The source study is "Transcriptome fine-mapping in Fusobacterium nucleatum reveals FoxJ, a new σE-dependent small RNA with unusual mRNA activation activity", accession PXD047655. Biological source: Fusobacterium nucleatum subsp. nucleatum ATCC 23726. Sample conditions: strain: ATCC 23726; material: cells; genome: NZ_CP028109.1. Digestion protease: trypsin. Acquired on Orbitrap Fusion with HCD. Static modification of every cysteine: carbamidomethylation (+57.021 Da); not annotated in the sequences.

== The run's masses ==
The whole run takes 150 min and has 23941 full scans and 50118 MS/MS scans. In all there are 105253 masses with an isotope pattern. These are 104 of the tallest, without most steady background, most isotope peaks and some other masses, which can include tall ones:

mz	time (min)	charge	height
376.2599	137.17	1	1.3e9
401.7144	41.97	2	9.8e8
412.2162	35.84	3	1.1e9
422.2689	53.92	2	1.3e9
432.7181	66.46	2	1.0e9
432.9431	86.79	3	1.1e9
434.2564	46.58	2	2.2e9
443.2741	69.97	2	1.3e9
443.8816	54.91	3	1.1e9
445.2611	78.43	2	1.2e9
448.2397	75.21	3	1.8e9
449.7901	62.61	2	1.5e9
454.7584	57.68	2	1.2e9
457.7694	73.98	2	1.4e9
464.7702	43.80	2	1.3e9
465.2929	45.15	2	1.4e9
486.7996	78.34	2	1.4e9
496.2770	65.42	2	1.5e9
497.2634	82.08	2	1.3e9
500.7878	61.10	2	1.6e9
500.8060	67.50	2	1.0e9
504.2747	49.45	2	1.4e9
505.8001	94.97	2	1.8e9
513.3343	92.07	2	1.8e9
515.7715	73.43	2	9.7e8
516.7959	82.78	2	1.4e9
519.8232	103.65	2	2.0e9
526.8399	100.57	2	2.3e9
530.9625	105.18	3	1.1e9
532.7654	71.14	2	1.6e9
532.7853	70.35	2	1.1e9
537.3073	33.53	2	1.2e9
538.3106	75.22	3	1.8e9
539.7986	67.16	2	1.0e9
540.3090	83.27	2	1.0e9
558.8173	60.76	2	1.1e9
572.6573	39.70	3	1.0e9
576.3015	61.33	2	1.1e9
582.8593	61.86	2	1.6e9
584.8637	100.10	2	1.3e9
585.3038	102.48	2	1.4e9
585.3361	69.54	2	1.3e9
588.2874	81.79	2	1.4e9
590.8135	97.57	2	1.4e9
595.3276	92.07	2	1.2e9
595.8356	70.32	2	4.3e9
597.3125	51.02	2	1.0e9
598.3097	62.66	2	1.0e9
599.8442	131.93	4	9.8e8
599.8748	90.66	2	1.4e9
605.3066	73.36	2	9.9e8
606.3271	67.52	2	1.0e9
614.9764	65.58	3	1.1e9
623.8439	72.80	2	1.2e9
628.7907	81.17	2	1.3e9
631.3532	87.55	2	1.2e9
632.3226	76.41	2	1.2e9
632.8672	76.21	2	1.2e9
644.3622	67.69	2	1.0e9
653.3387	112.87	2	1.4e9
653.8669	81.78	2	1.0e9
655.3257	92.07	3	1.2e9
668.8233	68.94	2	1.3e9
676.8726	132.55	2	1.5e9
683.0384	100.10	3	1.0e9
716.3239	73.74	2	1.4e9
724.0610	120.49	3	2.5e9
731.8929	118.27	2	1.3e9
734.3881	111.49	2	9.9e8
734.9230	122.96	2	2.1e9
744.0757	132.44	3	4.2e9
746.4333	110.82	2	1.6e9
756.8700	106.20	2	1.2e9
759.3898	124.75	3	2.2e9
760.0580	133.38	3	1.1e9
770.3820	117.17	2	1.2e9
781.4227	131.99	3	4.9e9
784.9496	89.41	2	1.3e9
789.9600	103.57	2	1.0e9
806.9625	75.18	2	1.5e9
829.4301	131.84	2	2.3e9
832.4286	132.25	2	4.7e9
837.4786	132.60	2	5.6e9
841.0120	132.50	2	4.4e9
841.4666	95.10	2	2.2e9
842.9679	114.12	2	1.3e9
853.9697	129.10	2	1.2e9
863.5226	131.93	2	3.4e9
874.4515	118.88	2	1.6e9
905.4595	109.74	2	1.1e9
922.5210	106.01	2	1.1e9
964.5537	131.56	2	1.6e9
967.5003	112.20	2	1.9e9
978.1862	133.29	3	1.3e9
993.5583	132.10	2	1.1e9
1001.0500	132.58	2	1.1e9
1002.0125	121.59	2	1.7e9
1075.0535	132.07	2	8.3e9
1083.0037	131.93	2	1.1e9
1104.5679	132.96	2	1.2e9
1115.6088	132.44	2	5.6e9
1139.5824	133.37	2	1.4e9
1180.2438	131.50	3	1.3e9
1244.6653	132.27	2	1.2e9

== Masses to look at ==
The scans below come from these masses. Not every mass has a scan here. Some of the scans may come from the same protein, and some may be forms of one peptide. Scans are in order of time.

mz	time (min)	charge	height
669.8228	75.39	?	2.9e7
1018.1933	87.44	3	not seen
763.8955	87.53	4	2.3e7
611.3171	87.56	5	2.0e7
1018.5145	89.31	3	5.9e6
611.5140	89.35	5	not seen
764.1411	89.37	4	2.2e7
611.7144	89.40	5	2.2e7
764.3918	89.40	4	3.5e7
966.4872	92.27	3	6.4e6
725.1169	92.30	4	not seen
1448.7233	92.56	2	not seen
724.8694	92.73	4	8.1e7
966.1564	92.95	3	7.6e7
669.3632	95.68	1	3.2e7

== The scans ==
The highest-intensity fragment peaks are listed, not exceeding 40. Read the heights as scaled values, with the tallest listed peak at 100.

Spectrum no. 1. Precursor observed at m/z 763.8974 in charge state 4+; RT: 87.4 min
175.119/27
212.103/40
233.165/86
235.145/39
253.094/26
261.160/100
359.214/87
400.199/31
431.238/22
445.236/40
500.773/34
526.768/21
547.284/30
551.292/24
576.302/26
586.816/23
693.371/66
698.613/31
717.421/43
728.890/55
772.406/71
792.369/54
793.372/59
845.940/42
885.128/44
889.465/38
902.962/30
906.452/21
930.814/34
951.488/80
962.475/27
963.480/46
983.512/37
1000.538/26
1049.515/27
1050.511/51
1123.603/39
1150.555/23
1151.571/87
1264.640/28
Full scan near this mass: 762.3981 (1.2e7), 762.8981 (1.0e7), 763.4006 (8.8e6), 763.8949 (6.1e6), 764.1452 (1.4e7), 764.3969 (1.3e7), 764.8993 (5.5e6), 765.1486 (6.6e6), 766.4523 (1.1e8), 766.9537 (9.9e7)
Shortlist:
#1 YVHDNGRLPVPNFSAGGVATPADAALMRR: 0.99
Source protein: Pyridoxal 5'-phosphate synthase subunit PdxS (pdxS, Q8RDP7)
What each peak is: 175.119 -> y(1), 717.421 -> y(6), 359.214 -> y(6)^2, 1000.538 -> y(9), 500.773 -> y(9)^2, 551.292 -> y(10)^2, 586.816 -> y(11)^2, 693.371 -> y(14)^2, 728.890 -> y(15)^2, 772.406 -> y(16)^2, 845.940 -> y(17)^2, 902.962 -> y(18)^2, 951.488 -> y(19)^2, 885.128 -> y(26)^3, 930.814 -> y(27)^3, 400.199 -> b(3), 526.768 -> b(9)^2, 576.302 -> b(10)^2, 445.236 -> y(3)-17, 983.512 -> y(9)-17, 235.145 -> a(2), 212.103 -> internal PN, 253.094 -> internal HD

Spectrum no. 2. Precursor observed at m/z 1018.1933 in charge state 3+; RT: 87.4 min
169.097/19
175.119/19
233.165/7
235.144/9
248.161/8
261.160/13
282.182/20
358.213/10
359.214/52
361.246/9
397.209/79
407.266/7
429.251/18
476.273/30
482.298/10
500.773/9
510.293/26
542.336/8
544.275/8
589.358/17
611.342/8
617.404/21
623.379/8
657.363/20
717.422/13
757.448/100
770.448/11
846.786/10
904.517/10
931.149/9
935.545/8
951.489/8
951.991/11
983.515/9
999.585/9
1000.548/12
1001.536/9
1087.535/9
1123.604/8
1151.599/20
Same neutral mass as scan 1, at another charge and at about the same time. The peaks in common include scan 1's y(1), y(6), y(6)^2, y(9)^2 and y(19)^2.
Shortlist:
#1 YVHDNGRLPVPNFSAGGVATPADAALMRR: 0.60
#2 none of these: 0.40
Source protein: Pyridoxal 5'-phosphate synthase subunit PdxS (pdxS, Q8RDP7), if the peptide is right
What each peak is: 175.119 -> y(1), 717.422 -> y(6), 359.214 -> y(6)^2, 500.773 -> y(9)^2, 951.489 -> y(19)^2, 1151.599 -> b(10), 983.515 -> y(9)-17, 235.144 -> a(2), 1123.604 -> a(10), 407.266 -> internal LPVP, 951.991 -> y(19)^2+i

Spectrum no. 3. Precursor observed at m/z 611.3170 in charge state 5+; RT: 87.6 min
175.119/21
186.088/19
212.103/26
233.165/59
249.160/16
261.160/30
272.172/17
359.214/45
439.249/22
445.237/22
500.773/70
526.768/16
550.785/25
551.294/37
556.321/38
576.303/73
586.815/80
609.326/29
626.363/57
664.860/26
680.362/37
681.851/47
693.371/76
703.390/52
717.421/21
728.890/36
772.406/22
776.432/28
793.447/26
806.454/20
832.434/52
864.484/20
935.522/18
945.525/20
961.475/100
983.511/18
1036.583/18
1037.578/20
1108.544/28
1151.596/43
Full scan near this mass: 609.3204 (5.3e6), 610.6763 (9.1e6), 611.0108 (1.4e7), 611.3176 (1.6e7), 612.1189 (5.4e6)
The same neutral mass as scan 1, in a different charge state and at about the same time. Shared peaks include that scan's y(6), y(6)^2, y(9)^2, y(10)^2, y(11)^2, y(14)^2, y(15)^2 and y(16)^2.
Shortlist:
#1 YVHDNGRLPVPNFSAGGVATPADAALMRR: 0.90
Source protein: Pyridoxal 5'-phosphate synthase subunit PdxS (pdxS, Q8RDP7)
What each peak is: 175.119 -> y(1), 717.421 -> y(6), 359.214 -> y(6)^2, 500.773 -> y(9)^2, 551.294 -> y(10)^2, 586.815 -> y(11)^2, 664.860 -> y(13)^2, 693.371 -> y(14)^2, 728.890 -> y(15)^2, 772.406 -> y(16)^2, 526.768 -> b(9)^2, 1151.596 -> b(10), 576.303 -> b(10)^2, 681.851 -> b(12)^2, 445.237 -> y(3)-17, 983.511 -> y(9)-17, 186.088 -> internal AGG, 212.103 -> internal PN

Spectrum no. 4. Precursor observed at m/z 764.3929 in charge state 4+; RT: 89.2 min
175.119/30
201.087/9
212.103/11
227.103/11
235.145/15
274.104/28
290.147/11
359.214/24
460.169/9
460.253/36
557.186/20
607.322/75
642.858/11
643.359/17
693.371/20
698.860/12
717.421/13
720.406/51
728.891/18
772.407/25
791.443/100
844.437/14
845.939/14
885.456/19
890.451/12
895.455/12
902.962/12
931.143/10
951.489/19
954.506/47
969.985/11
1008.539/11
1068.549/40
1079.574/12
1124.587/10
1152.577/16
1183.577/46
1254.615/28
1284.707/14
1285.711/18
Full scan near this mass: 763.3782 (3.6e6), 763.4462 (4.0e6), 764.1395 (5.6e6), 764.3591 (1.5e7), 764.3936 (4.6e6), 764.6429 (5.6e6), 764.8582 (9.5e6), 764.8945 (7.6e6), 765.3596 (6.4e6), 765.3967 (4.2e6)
Shortlist:
#1 YVHDN(deam)GRLPVPNFSAGGVATPADAALMRR at M+1: 0.85
#2 none of these: 0.15
Source protein: Pyridoxal 5'-phosphate synthase subunit PdxS (pdxS, Q8RDP7)
What each peak is: 175.119 -> y(1), 717.421 -> y(6), 359.214 -> y(6)^2, 693.371 -> y(14)^2, 728.891 -> y(15)^2, 772.407 -> y(16)^2, 845.939 -> y(17)^2, 902.962 -> y(18)^2, 951.489 -> y(19)^2, 885.456 -> y(26)^3, 931.143 -> y(27)^3, 1152.577 -> b(10), 235.145 -> a(2), 1124.587 -> a(10)

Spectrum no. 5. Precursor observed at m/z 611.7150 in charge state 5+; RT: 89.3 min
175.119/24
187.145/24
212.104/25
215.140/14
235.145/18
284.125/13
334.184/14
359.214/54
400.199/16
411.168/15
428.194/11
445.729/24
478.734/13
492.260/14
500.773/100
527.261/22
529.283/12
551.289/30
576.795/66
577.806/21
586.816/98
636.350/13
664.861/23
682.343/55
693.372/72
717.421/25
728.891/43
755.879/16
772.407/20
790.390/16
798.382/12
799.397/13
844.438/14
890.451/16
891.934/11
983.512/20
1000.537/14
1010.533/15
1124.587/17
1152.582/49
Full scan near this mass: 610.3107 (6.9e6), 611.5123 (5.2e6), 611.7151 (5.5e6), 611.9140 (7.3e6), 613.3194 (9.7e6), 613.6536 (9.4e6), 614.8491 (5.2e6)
Shortlist:
#1 YVHDN(deam)GRLPVPNFSAGGVATPADAALMRR at M+1: 0.90
Source protein: Pyridoxal 5'-phosphate synthase subunit PdxS (pdxS, Q8RDP7)
What each peak is: 175.119 -> y(1), 717.421 -> y(6), 359.214 -> y(6)^2, 1000.537 -> y(9), 500.773 -> y(9)^2, 334.184 -> y(9)^3, 586.816 -> y(11)^2, 636.350 -> y(12)^2, 664.861 -> y(13)^2, 693.372 -> y(14)^2, 728.891 -> y(15)^2, 772.407 -> y(16)^2, 400.199 -> b(3), 478.734 -> b(8)^2, 527.261 -> b(9)^2, 1152.582 -> b(10), 576.795 -> b(10)^2, 682.343 -> b(12)^2, 755.879 -> b(13)^2, 799.397 -> b(14)^2, 891.934 -> b(17)^2, 983.512 -> y(9)-17, 492.260 -> y(9)-17^2, 577.806 -> y(11)-18^2, 790.390 -> b(14)-18^2, 235.145 -> a(2), 1124.587 -> a(10), 212.104 -> internal PN, 284.125 -> internal PAD

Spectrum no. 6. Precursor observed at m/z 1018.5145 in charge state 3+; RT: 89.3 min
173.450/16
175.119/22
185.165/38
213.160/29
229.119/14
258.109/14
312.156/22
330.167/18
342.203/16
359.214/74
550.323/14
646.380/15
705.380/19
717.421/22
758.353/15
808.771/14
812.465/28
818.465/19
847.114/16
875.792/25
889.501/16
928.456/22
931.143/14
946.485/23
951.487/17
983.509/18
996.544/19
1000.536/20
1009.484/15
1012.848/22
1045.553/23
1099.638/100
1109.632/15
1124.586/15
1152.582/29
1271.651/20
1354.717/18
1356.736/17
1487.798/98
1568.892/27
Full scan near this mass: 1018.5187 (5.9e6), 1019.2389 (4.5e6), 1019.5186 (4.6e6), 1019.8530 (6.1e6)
Shortlist:
#1 YVHDN(deam)GRLPVPNFSAGGVATPADAALMRR: 0.50
#2 none of these: 0.50
Source protein: Pyridoxal 5'-phosphate synthase subunit PdxS (pdxS, Q8RDP7), if the peptide is right
What each peak is: 175.119 -> y(1), 646.380 -> y(5), 717.421 -> y(6), 359.214 -> y(6)^2, 1000.536 -> y(9), 951.487 -> y(19)^2, 931.143 -> y(27)^3, 1152.582 -> b(10), 983.509 -> y(9)-17, 1124.586 -> a(10), 1012.848 -> parent-17^3, 258.109 -> internal ADA

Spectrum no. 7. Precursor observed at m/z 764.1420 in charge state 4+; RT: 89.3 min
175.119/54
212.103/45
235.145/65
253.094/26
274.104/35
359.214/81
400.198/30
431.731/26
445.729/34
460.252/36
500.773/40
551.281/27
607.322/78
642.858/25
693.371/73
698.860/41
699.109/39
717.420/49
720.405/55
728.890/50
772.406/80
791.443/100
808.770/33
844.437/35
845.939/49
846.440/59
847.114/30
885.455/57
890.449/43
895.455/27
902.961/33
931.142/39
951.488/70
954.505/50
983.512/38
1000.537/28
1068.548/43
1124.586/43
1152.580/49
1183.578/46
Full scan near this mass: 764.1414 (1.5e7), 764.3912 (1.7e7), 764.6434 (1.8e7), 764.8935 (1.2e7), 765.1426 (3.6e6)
Compared with scan 1, the neutral mass is about 0.98 Da heavier. Recurring here: scan 1's y(9), y(9)^2, y(14)^2, y(15)^2, y(16)^2, y(17)^2, y(18)^2 and y(19)^2. Shifted by that mass, divided by the ion's charge: that scan's y(26)^3 to 885.455, y(27)^3 to 931.142.
Shortlist:
#1 YVHDN(deam)GRLPVPNFSAGGVATPADAALMRR: 0.80
#2 none of these: 0.20
Source protein: Pyridoxal 5'-phosphate synthase subunit PdxS (pdxS, Q8RDP7), if the peptide is right
What each peak is: 175.119 -> y(1), 717.420 -> y(6), 359.214 -> y(6)^2, 1000.537 -> y(9), 500.773 -> y(9)^2, 693.371 -> y(14)^2, 728.890 -> y(15)^2, 772.406 -> y(16)^2, 845.939 -> y(17)^2, 902.961 -> y(18)^2, 951.488 -> y(19)^2, 808.770 -> y(24)^3, 847.114 -> y(25)^3, 885.455 -> y(26)^3, 931.142 -> y(27)^3, 400.198 -> b(3), 1152.580 -> b(10), 983.512 -> y(9)-17, 235.145 -> a(2), 1124.586 -> a(10), 212.103 -> internal PN, 253.094 -> internal HD, 846.440 -> y(17)^2+i

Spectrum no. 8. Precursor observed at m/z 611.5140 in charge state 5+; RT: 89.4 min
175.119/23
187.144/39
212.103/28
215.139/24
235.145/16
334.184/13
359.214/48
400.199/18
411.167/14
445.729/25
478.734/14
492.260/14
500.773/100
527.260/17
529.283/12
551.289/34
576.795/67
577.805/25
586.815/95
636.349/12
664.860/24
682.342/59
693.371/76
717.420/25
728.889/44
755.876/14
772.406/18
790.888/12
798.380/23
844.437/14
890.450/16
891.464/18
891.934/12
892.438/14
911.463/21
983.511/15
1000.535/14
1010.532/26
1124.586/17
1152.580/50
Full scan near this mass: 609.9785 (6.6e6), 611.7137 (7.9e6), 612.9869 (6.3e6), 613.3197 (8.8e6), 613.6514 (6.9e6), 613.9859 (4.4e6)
Against scan 1, this peptide measures about 0.97 Da heavier. Shared peaks include that scan's y(6), y(6)^2, y(9), y(9)^2, y(11)^2, y(14)^2, y(15)^2 and y(16)^2. Moved by the same mass, divided by the ion's charge: that scan's b(9)^2 to 527.260, b(10)^2 to 576.795.
Shortlist:
#1 YVHDN(deam)GRLPVPNFSAGGVATPADAALMRR: 0.90
Source protein: Pyridoxal 5'-phosphate synthase subunit PdxS (pdxS, Q8RDP7)
What each peak is: 175.119 -> y(1), 717.420 -> y(6), 359.214 -> y(6)^2, 1000.535 -> y(9), 500.773 -> y(9)^2, 334.184 -> y(9)^3, 586.815 -> y(11)^2, 636.349 -> y(12)^2, 664.860 -> y(13)^2, 693.371 -> y(14)^2, 728.889 -> y(15)^2, 772.406 -> y(16)^2, 400.199 -> b(3), 478.734 -> b(8)^2, 527.260 -> b(9)^2, 1152.580 -> b(10), 576.795 -> b(10)^2, 682.342 -> b(12)^2, 755.876 -> b(13)^2, 891.934 -> b(17)^2, 983.511 -> y(9)-17, 492.260 -> y(9)-17^2, 577.805 -> y(11)-18^2, 235.145 -> a(2), 1124.586 -> a(10), 212.103 -> internal PN, 892.438 -> b(17)^2+i

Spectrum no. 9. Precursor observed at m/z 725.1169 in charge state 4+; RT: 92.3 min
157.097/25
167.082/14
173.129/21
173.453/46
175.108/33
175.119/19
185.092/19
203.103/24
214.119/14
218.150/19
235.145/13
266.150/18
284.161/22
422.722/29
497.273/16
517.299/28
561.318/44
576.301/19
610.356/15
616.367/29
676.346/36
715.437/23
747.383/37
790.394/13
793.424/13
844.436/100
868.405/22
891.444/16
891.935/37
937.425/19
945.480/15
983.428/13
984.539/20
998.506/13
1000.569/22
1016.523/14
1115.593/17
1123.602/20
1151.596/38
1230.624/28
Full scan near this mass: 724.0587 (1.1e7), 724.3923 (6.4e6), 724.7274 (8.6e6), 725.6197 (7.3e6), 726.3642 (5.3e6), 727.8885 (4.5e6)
Shortlist:
#1 YVHDNGRLPVPN(deam)FSAGGVATPADAALMR: 0.40
#2 YVHDNGRLPVPNFSAGGVATPADAALMR at M+1: 0.35
#3 none of these: 0.25
Source protein: Pyridoxal 5'-phosphate synthase subunit PdxS (pdxS, Q8RDP7), if the peptide is right
What each peak is under the best match: 175.119 -> y(1), 561.318 -> y(5), 676.346 -> y(6), 747.383 -> y(7), 844.436 -> y(8), 422.722 -> y(8)^2, 945.480 -> y(9), 1016.523 -> y(10), 1115.593 -> y(11), 1151.596 -> b(10), 576.301 -> b(10)^2, 891.935 -> b(17)^2, 998.506 -> y(10)-18, 790.394 -> b(14)-18^2, 235.145 -> a(2), 1123.602 -> a(10), 157.097 -> internal GV, 214.119 -> internal GGV

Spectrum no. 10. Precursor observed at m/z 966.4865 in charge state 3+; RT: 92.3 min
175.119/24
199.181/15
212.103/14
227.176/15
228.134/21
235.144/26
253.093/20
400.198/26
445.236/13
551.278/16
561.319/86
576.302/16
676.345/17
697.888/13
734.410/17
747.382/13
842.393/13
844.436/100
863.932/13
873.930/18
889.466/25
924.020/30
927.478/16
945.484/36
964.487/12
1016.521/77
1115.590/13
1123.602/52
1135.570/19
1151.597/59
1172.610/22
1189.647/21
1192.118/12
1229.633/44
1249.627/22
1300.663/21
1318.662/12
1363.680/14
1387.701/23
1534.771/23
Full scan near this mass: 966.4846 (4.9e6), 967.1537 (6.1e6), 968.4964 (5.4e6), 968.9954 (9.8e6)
Against scan 8, the neutral mass is about 156.10 Da lighter. Recurring here: scan 8's b(3) and y(1). Shifted by that mass: scan 8's y(6) to 561.319 (y(5) here), y(9) to 844.436 (y(8) here).
Shortlist:
#1 YVHDNGRLPVPN(deam)FSAGGVATPADAALMR: 0.99
Source protein: Pyridoxal 5'-phosphate synthase subunit PdxS (pdxS, Q8RDP7)
What each peak is: 175.119 -> y(1), 561.319 -> y(5), 676.345 -> y(6), 747.382 -> y(7), 844.436 -> y(8), 945.484 -> y(9), 1016.521 -> y(10), 1115.590 -> y(11), 1172.610 -> y(12), 1229.633 -> y(13), 1300.663 -> y(14), 1387.701 -> y(15), 1534.771 -> y(16), 873.930 -> y(18)^2, 1192.118 -> y(24)^2, 1249.627 -> y(25)^2, 400.198 -> b(3), 842.393 -> b(7), 1151.597 -> b(10), 576.302 -> b(10)^2, 1363.680 -> b(12), 927.478 -> y(9)-18, 235.144 -> a(2), 1123.602 -> a(10), 228.134 -> internal GVA, 253.093 -> internal HD

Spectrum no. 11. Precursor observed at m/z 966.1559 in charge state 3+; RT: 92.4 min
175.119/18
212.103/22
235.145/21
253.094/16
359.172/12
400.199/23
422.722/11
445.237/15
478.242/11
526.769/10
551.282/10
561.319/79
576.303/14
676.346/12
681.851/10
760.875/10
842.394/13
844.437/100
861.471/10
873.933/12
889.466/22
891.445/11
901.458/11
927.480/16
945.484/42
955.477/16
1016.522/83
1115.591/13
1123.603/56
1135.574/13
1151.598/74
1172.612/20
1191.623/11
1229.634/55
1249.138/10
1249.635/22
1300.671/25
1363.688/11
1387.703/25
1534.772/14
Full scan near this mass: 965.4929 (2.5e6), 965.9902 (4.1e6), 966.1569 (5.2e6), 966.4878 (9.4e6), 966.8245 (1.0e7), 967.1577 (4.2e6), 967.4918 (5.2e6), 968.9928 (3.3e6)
Relative to scan 10, the neutral mass is about 0.99 Da lighter. The peaks in common include scan 10's y(9), y(10), y(11), y(12), y(13), y(14), y(15) and y(16). Moved by the same mass, divided by the ion's charge: scan 10's y(24)^2 to 1191.623, y(25)^2 to 1249.138.
Shortlist:
#1 YVHDNGRLPVPNFSAGGVATPADAALMR: 0.99
Source protein: Pyridoxal 5'-phosphate synthase subunit PdxS (pdxS, Q8RDP7)
What each peak is: 175.119 -> y(1), 561.319 -> y(5), 676.346 -> y(6), 844.437 -> y(8), 422.722 -> y(8)^2, 945.484 -> y(9), 1016.522 -> y(10), 1115.591 -> y(11), 1172.612 -> y(12), 1229.634 -> y(13), 1300.671 -> y(14), 1387.703 -> y(15), 1534.772 -> y(16), 1191.623 -> y(24)^2, 1249.138 -> y(25)^2, 400.199 -> b(3), 842.394 -> b(7), 955.477 -> b(8), 478.242 -> b(8)^2, 526.769 -> b(9)^2, 1151.598 -> b(10), 576.303 -> b(10)^2, 681.851 -> b(12)^2, 891.445 -> b(17)^2, 927.480 -> y(9)-18, 235.145 -> a(2), 1123.603 -> a(10), 212.103 -> internal PN, 253.094 -> internal HD, 359.172 -> internal PNF, 1249.635 -> y(25)^2+i

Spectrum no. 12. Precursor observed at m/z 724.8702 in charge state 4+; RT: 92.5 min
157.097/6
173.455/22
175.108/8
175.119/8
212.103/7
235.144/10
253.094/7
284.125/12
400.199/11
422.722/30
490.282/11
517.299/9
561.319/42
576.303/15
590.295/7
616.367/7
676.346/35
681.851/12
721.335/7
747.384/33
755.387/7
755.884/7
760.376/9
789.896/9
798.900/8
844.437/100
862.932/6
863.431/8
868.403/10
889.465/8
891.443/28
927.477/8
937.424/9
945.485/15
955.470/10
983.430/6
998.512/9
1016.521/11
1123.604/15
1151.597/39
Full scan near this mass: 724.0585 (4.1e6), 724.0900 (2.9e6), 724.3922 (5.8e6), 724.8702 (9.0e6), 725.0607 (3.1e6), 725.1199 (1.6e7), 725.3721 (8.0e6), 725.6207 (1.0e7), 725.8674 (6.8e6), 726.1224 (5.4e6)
The same neutral mass as scan 11, at another charge and at about the same time. Recurring here: scan 11's b(17)^2, y(1), y(5), y(6), y(8), y(8)^2, y(9) and y(10).
Shortlist:
#1 YVHDNGRLPVPNFSAGGVATPADAALMR: 0.99
Source protein: Pyridoxal 5'-phosphate synthase subunit PdxS (pdxS, Q8RDP7)
What each peak is: 175.119 -> y(1), 490.282 -> y(4), 561.319 -> y(5), 676.346 -> y(6), 747.384 -> y(7), 844.437 -> y(8), 422.722 -> y(8)^2, 945.485 -> y(9), 1016.521 -> y(10), 400.199 -> b(3), 955.470 -> b(8), 1151.597 -> b(10), 576.303 -> b(10)^2, 681.851 -> b(12)^2, 755.387 -> b(13)^2, 798.900 -> b(14)^2, 862.932 -> b(16)^2, 891.443 -> b(17)^2, 927.477 -> y(9)-18, 998.512 -> y(10)-18, 789.896 -> b(14)-18^2, 235.144 -> a(2), 1123.604 -> a(10), 157.097 -> internal GV, 212.103 -> internal PN, 253.094 -> internal HD, 284.125 -> internal PAD, 755.884 -> b(13)^2+i, 863.431 -> b(16)^2+i

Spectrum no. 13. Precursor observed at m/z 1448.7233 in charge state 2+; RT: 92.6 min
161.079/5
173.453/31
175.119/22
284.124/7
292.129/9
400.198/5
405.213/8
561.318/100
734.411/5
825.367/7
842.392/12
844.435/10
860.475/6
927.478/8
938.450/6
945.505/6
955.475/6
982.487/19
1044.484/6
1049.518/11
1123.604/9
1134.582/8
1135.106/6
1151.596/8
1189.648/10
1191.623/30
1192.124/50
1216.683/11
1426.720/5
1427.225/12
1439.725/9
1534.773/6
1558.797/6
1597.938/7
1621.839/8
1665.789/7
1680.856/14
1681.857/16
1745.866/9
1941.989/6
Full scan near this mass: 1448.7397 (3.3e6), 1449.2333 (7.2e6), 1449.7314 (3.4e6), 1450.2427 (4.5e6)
Same neutral mass as scan 11, in a different charge state and at about the same time. Shared peaks include scan 11's b(7), b(8), b(10), y(1), y(5), y(8), y(16) and y(24)^2.
Shortlist:
#1 YVHDNGRLPVPNFSAGGVATPADAALMR: 0.90
Source protein: Pyridoxal 5'-phosphate synthase subunit PdxS (pdxS, Q8RDP7)
What each peak is: 175.119 -> y(1), 561.318 -> y(5), 844.435 -> y(8), 1534.773 -> y(16), 1745.866 -> y(18), 1941.989 -> y(20), 1191.623 -> y(24)^2, 400.198 -> b(3), 842.392 -> b(7), 955.475 -> b(8), 1151.596 -> b(10), 927.478 -> y(9)-18, 825.367 -> b(7)-17, 938.450 -> b(8)-17, 1123.604 -> a(10), 1439.725 -> parent-18^2, 284.124 -> internal PAD, 1192.124 -> y(24)^2+i

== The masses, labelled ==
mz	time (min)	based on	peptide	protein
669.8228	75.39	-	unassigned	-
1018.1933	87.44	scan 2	YVHDNGRLPVPNFSAGGVATPADAALMRR (uncertain)	pdxS, if the peptide is right
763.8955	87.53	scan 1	YVHDNGRLPVPNFSAGGVATPADAALMRR	pdxS
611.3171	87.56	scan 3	YVHDNGRLPVPNFSAGGVATPADAALMRR	pdxS
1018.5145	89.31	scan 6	YVHDN(deam)GRLPVPNFSAGGVATPADAALMRR (only a guess)	pdxS, if the peptide is right
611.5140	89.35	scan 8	YVHDN(deam)GRLPVPNFSAGGVATPADAALMRR	pdxS
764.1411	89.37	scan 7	YVHDN(deam)GRLPVPNFSAGGVATPADAALMRR (uncertain)	pdxS, if the peptide is right
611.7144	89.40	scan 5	YVHDN(deam)GRLPVPNFSAGGVATPADAALMRR at M+1	pdxS
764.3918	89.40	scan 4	YVHDN(deam)GRLPVPNFSAGGVATPADAALMRR at M+1	pdxS
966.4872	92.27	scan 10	YVHDNGRLPVPN(deam)FSAGGVATPADAALMR	pdxS
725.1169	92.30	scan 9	YVHDNGRLPVPN(deam)FSAGGVATPADAALMR (only a guess)	pdxS, if the peptide is right
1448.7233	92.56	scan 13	YVHDNGRLPVPNFSAGGVATPADAALMR	pdxS
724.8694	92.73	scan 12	YVHDNGRLPVPNFSAGGVATPADAALMR	pdxS
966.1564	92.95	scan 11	YVHDNGRLPVPNFSAGGVATPADAALMR	pdxS
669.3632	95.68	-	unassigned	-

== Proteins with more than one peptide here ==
- Scans 1, 3, 4, 5, 8, 10, 11, 12 and 13: 2 peptides of Pyridoxal 5'-phosphate synthase subunit PdxS (pdxS, Q8RDP7). These scans cover residues 186-214 of its 280 residues. Scans 2, 6, 7 and 9 may belong here too.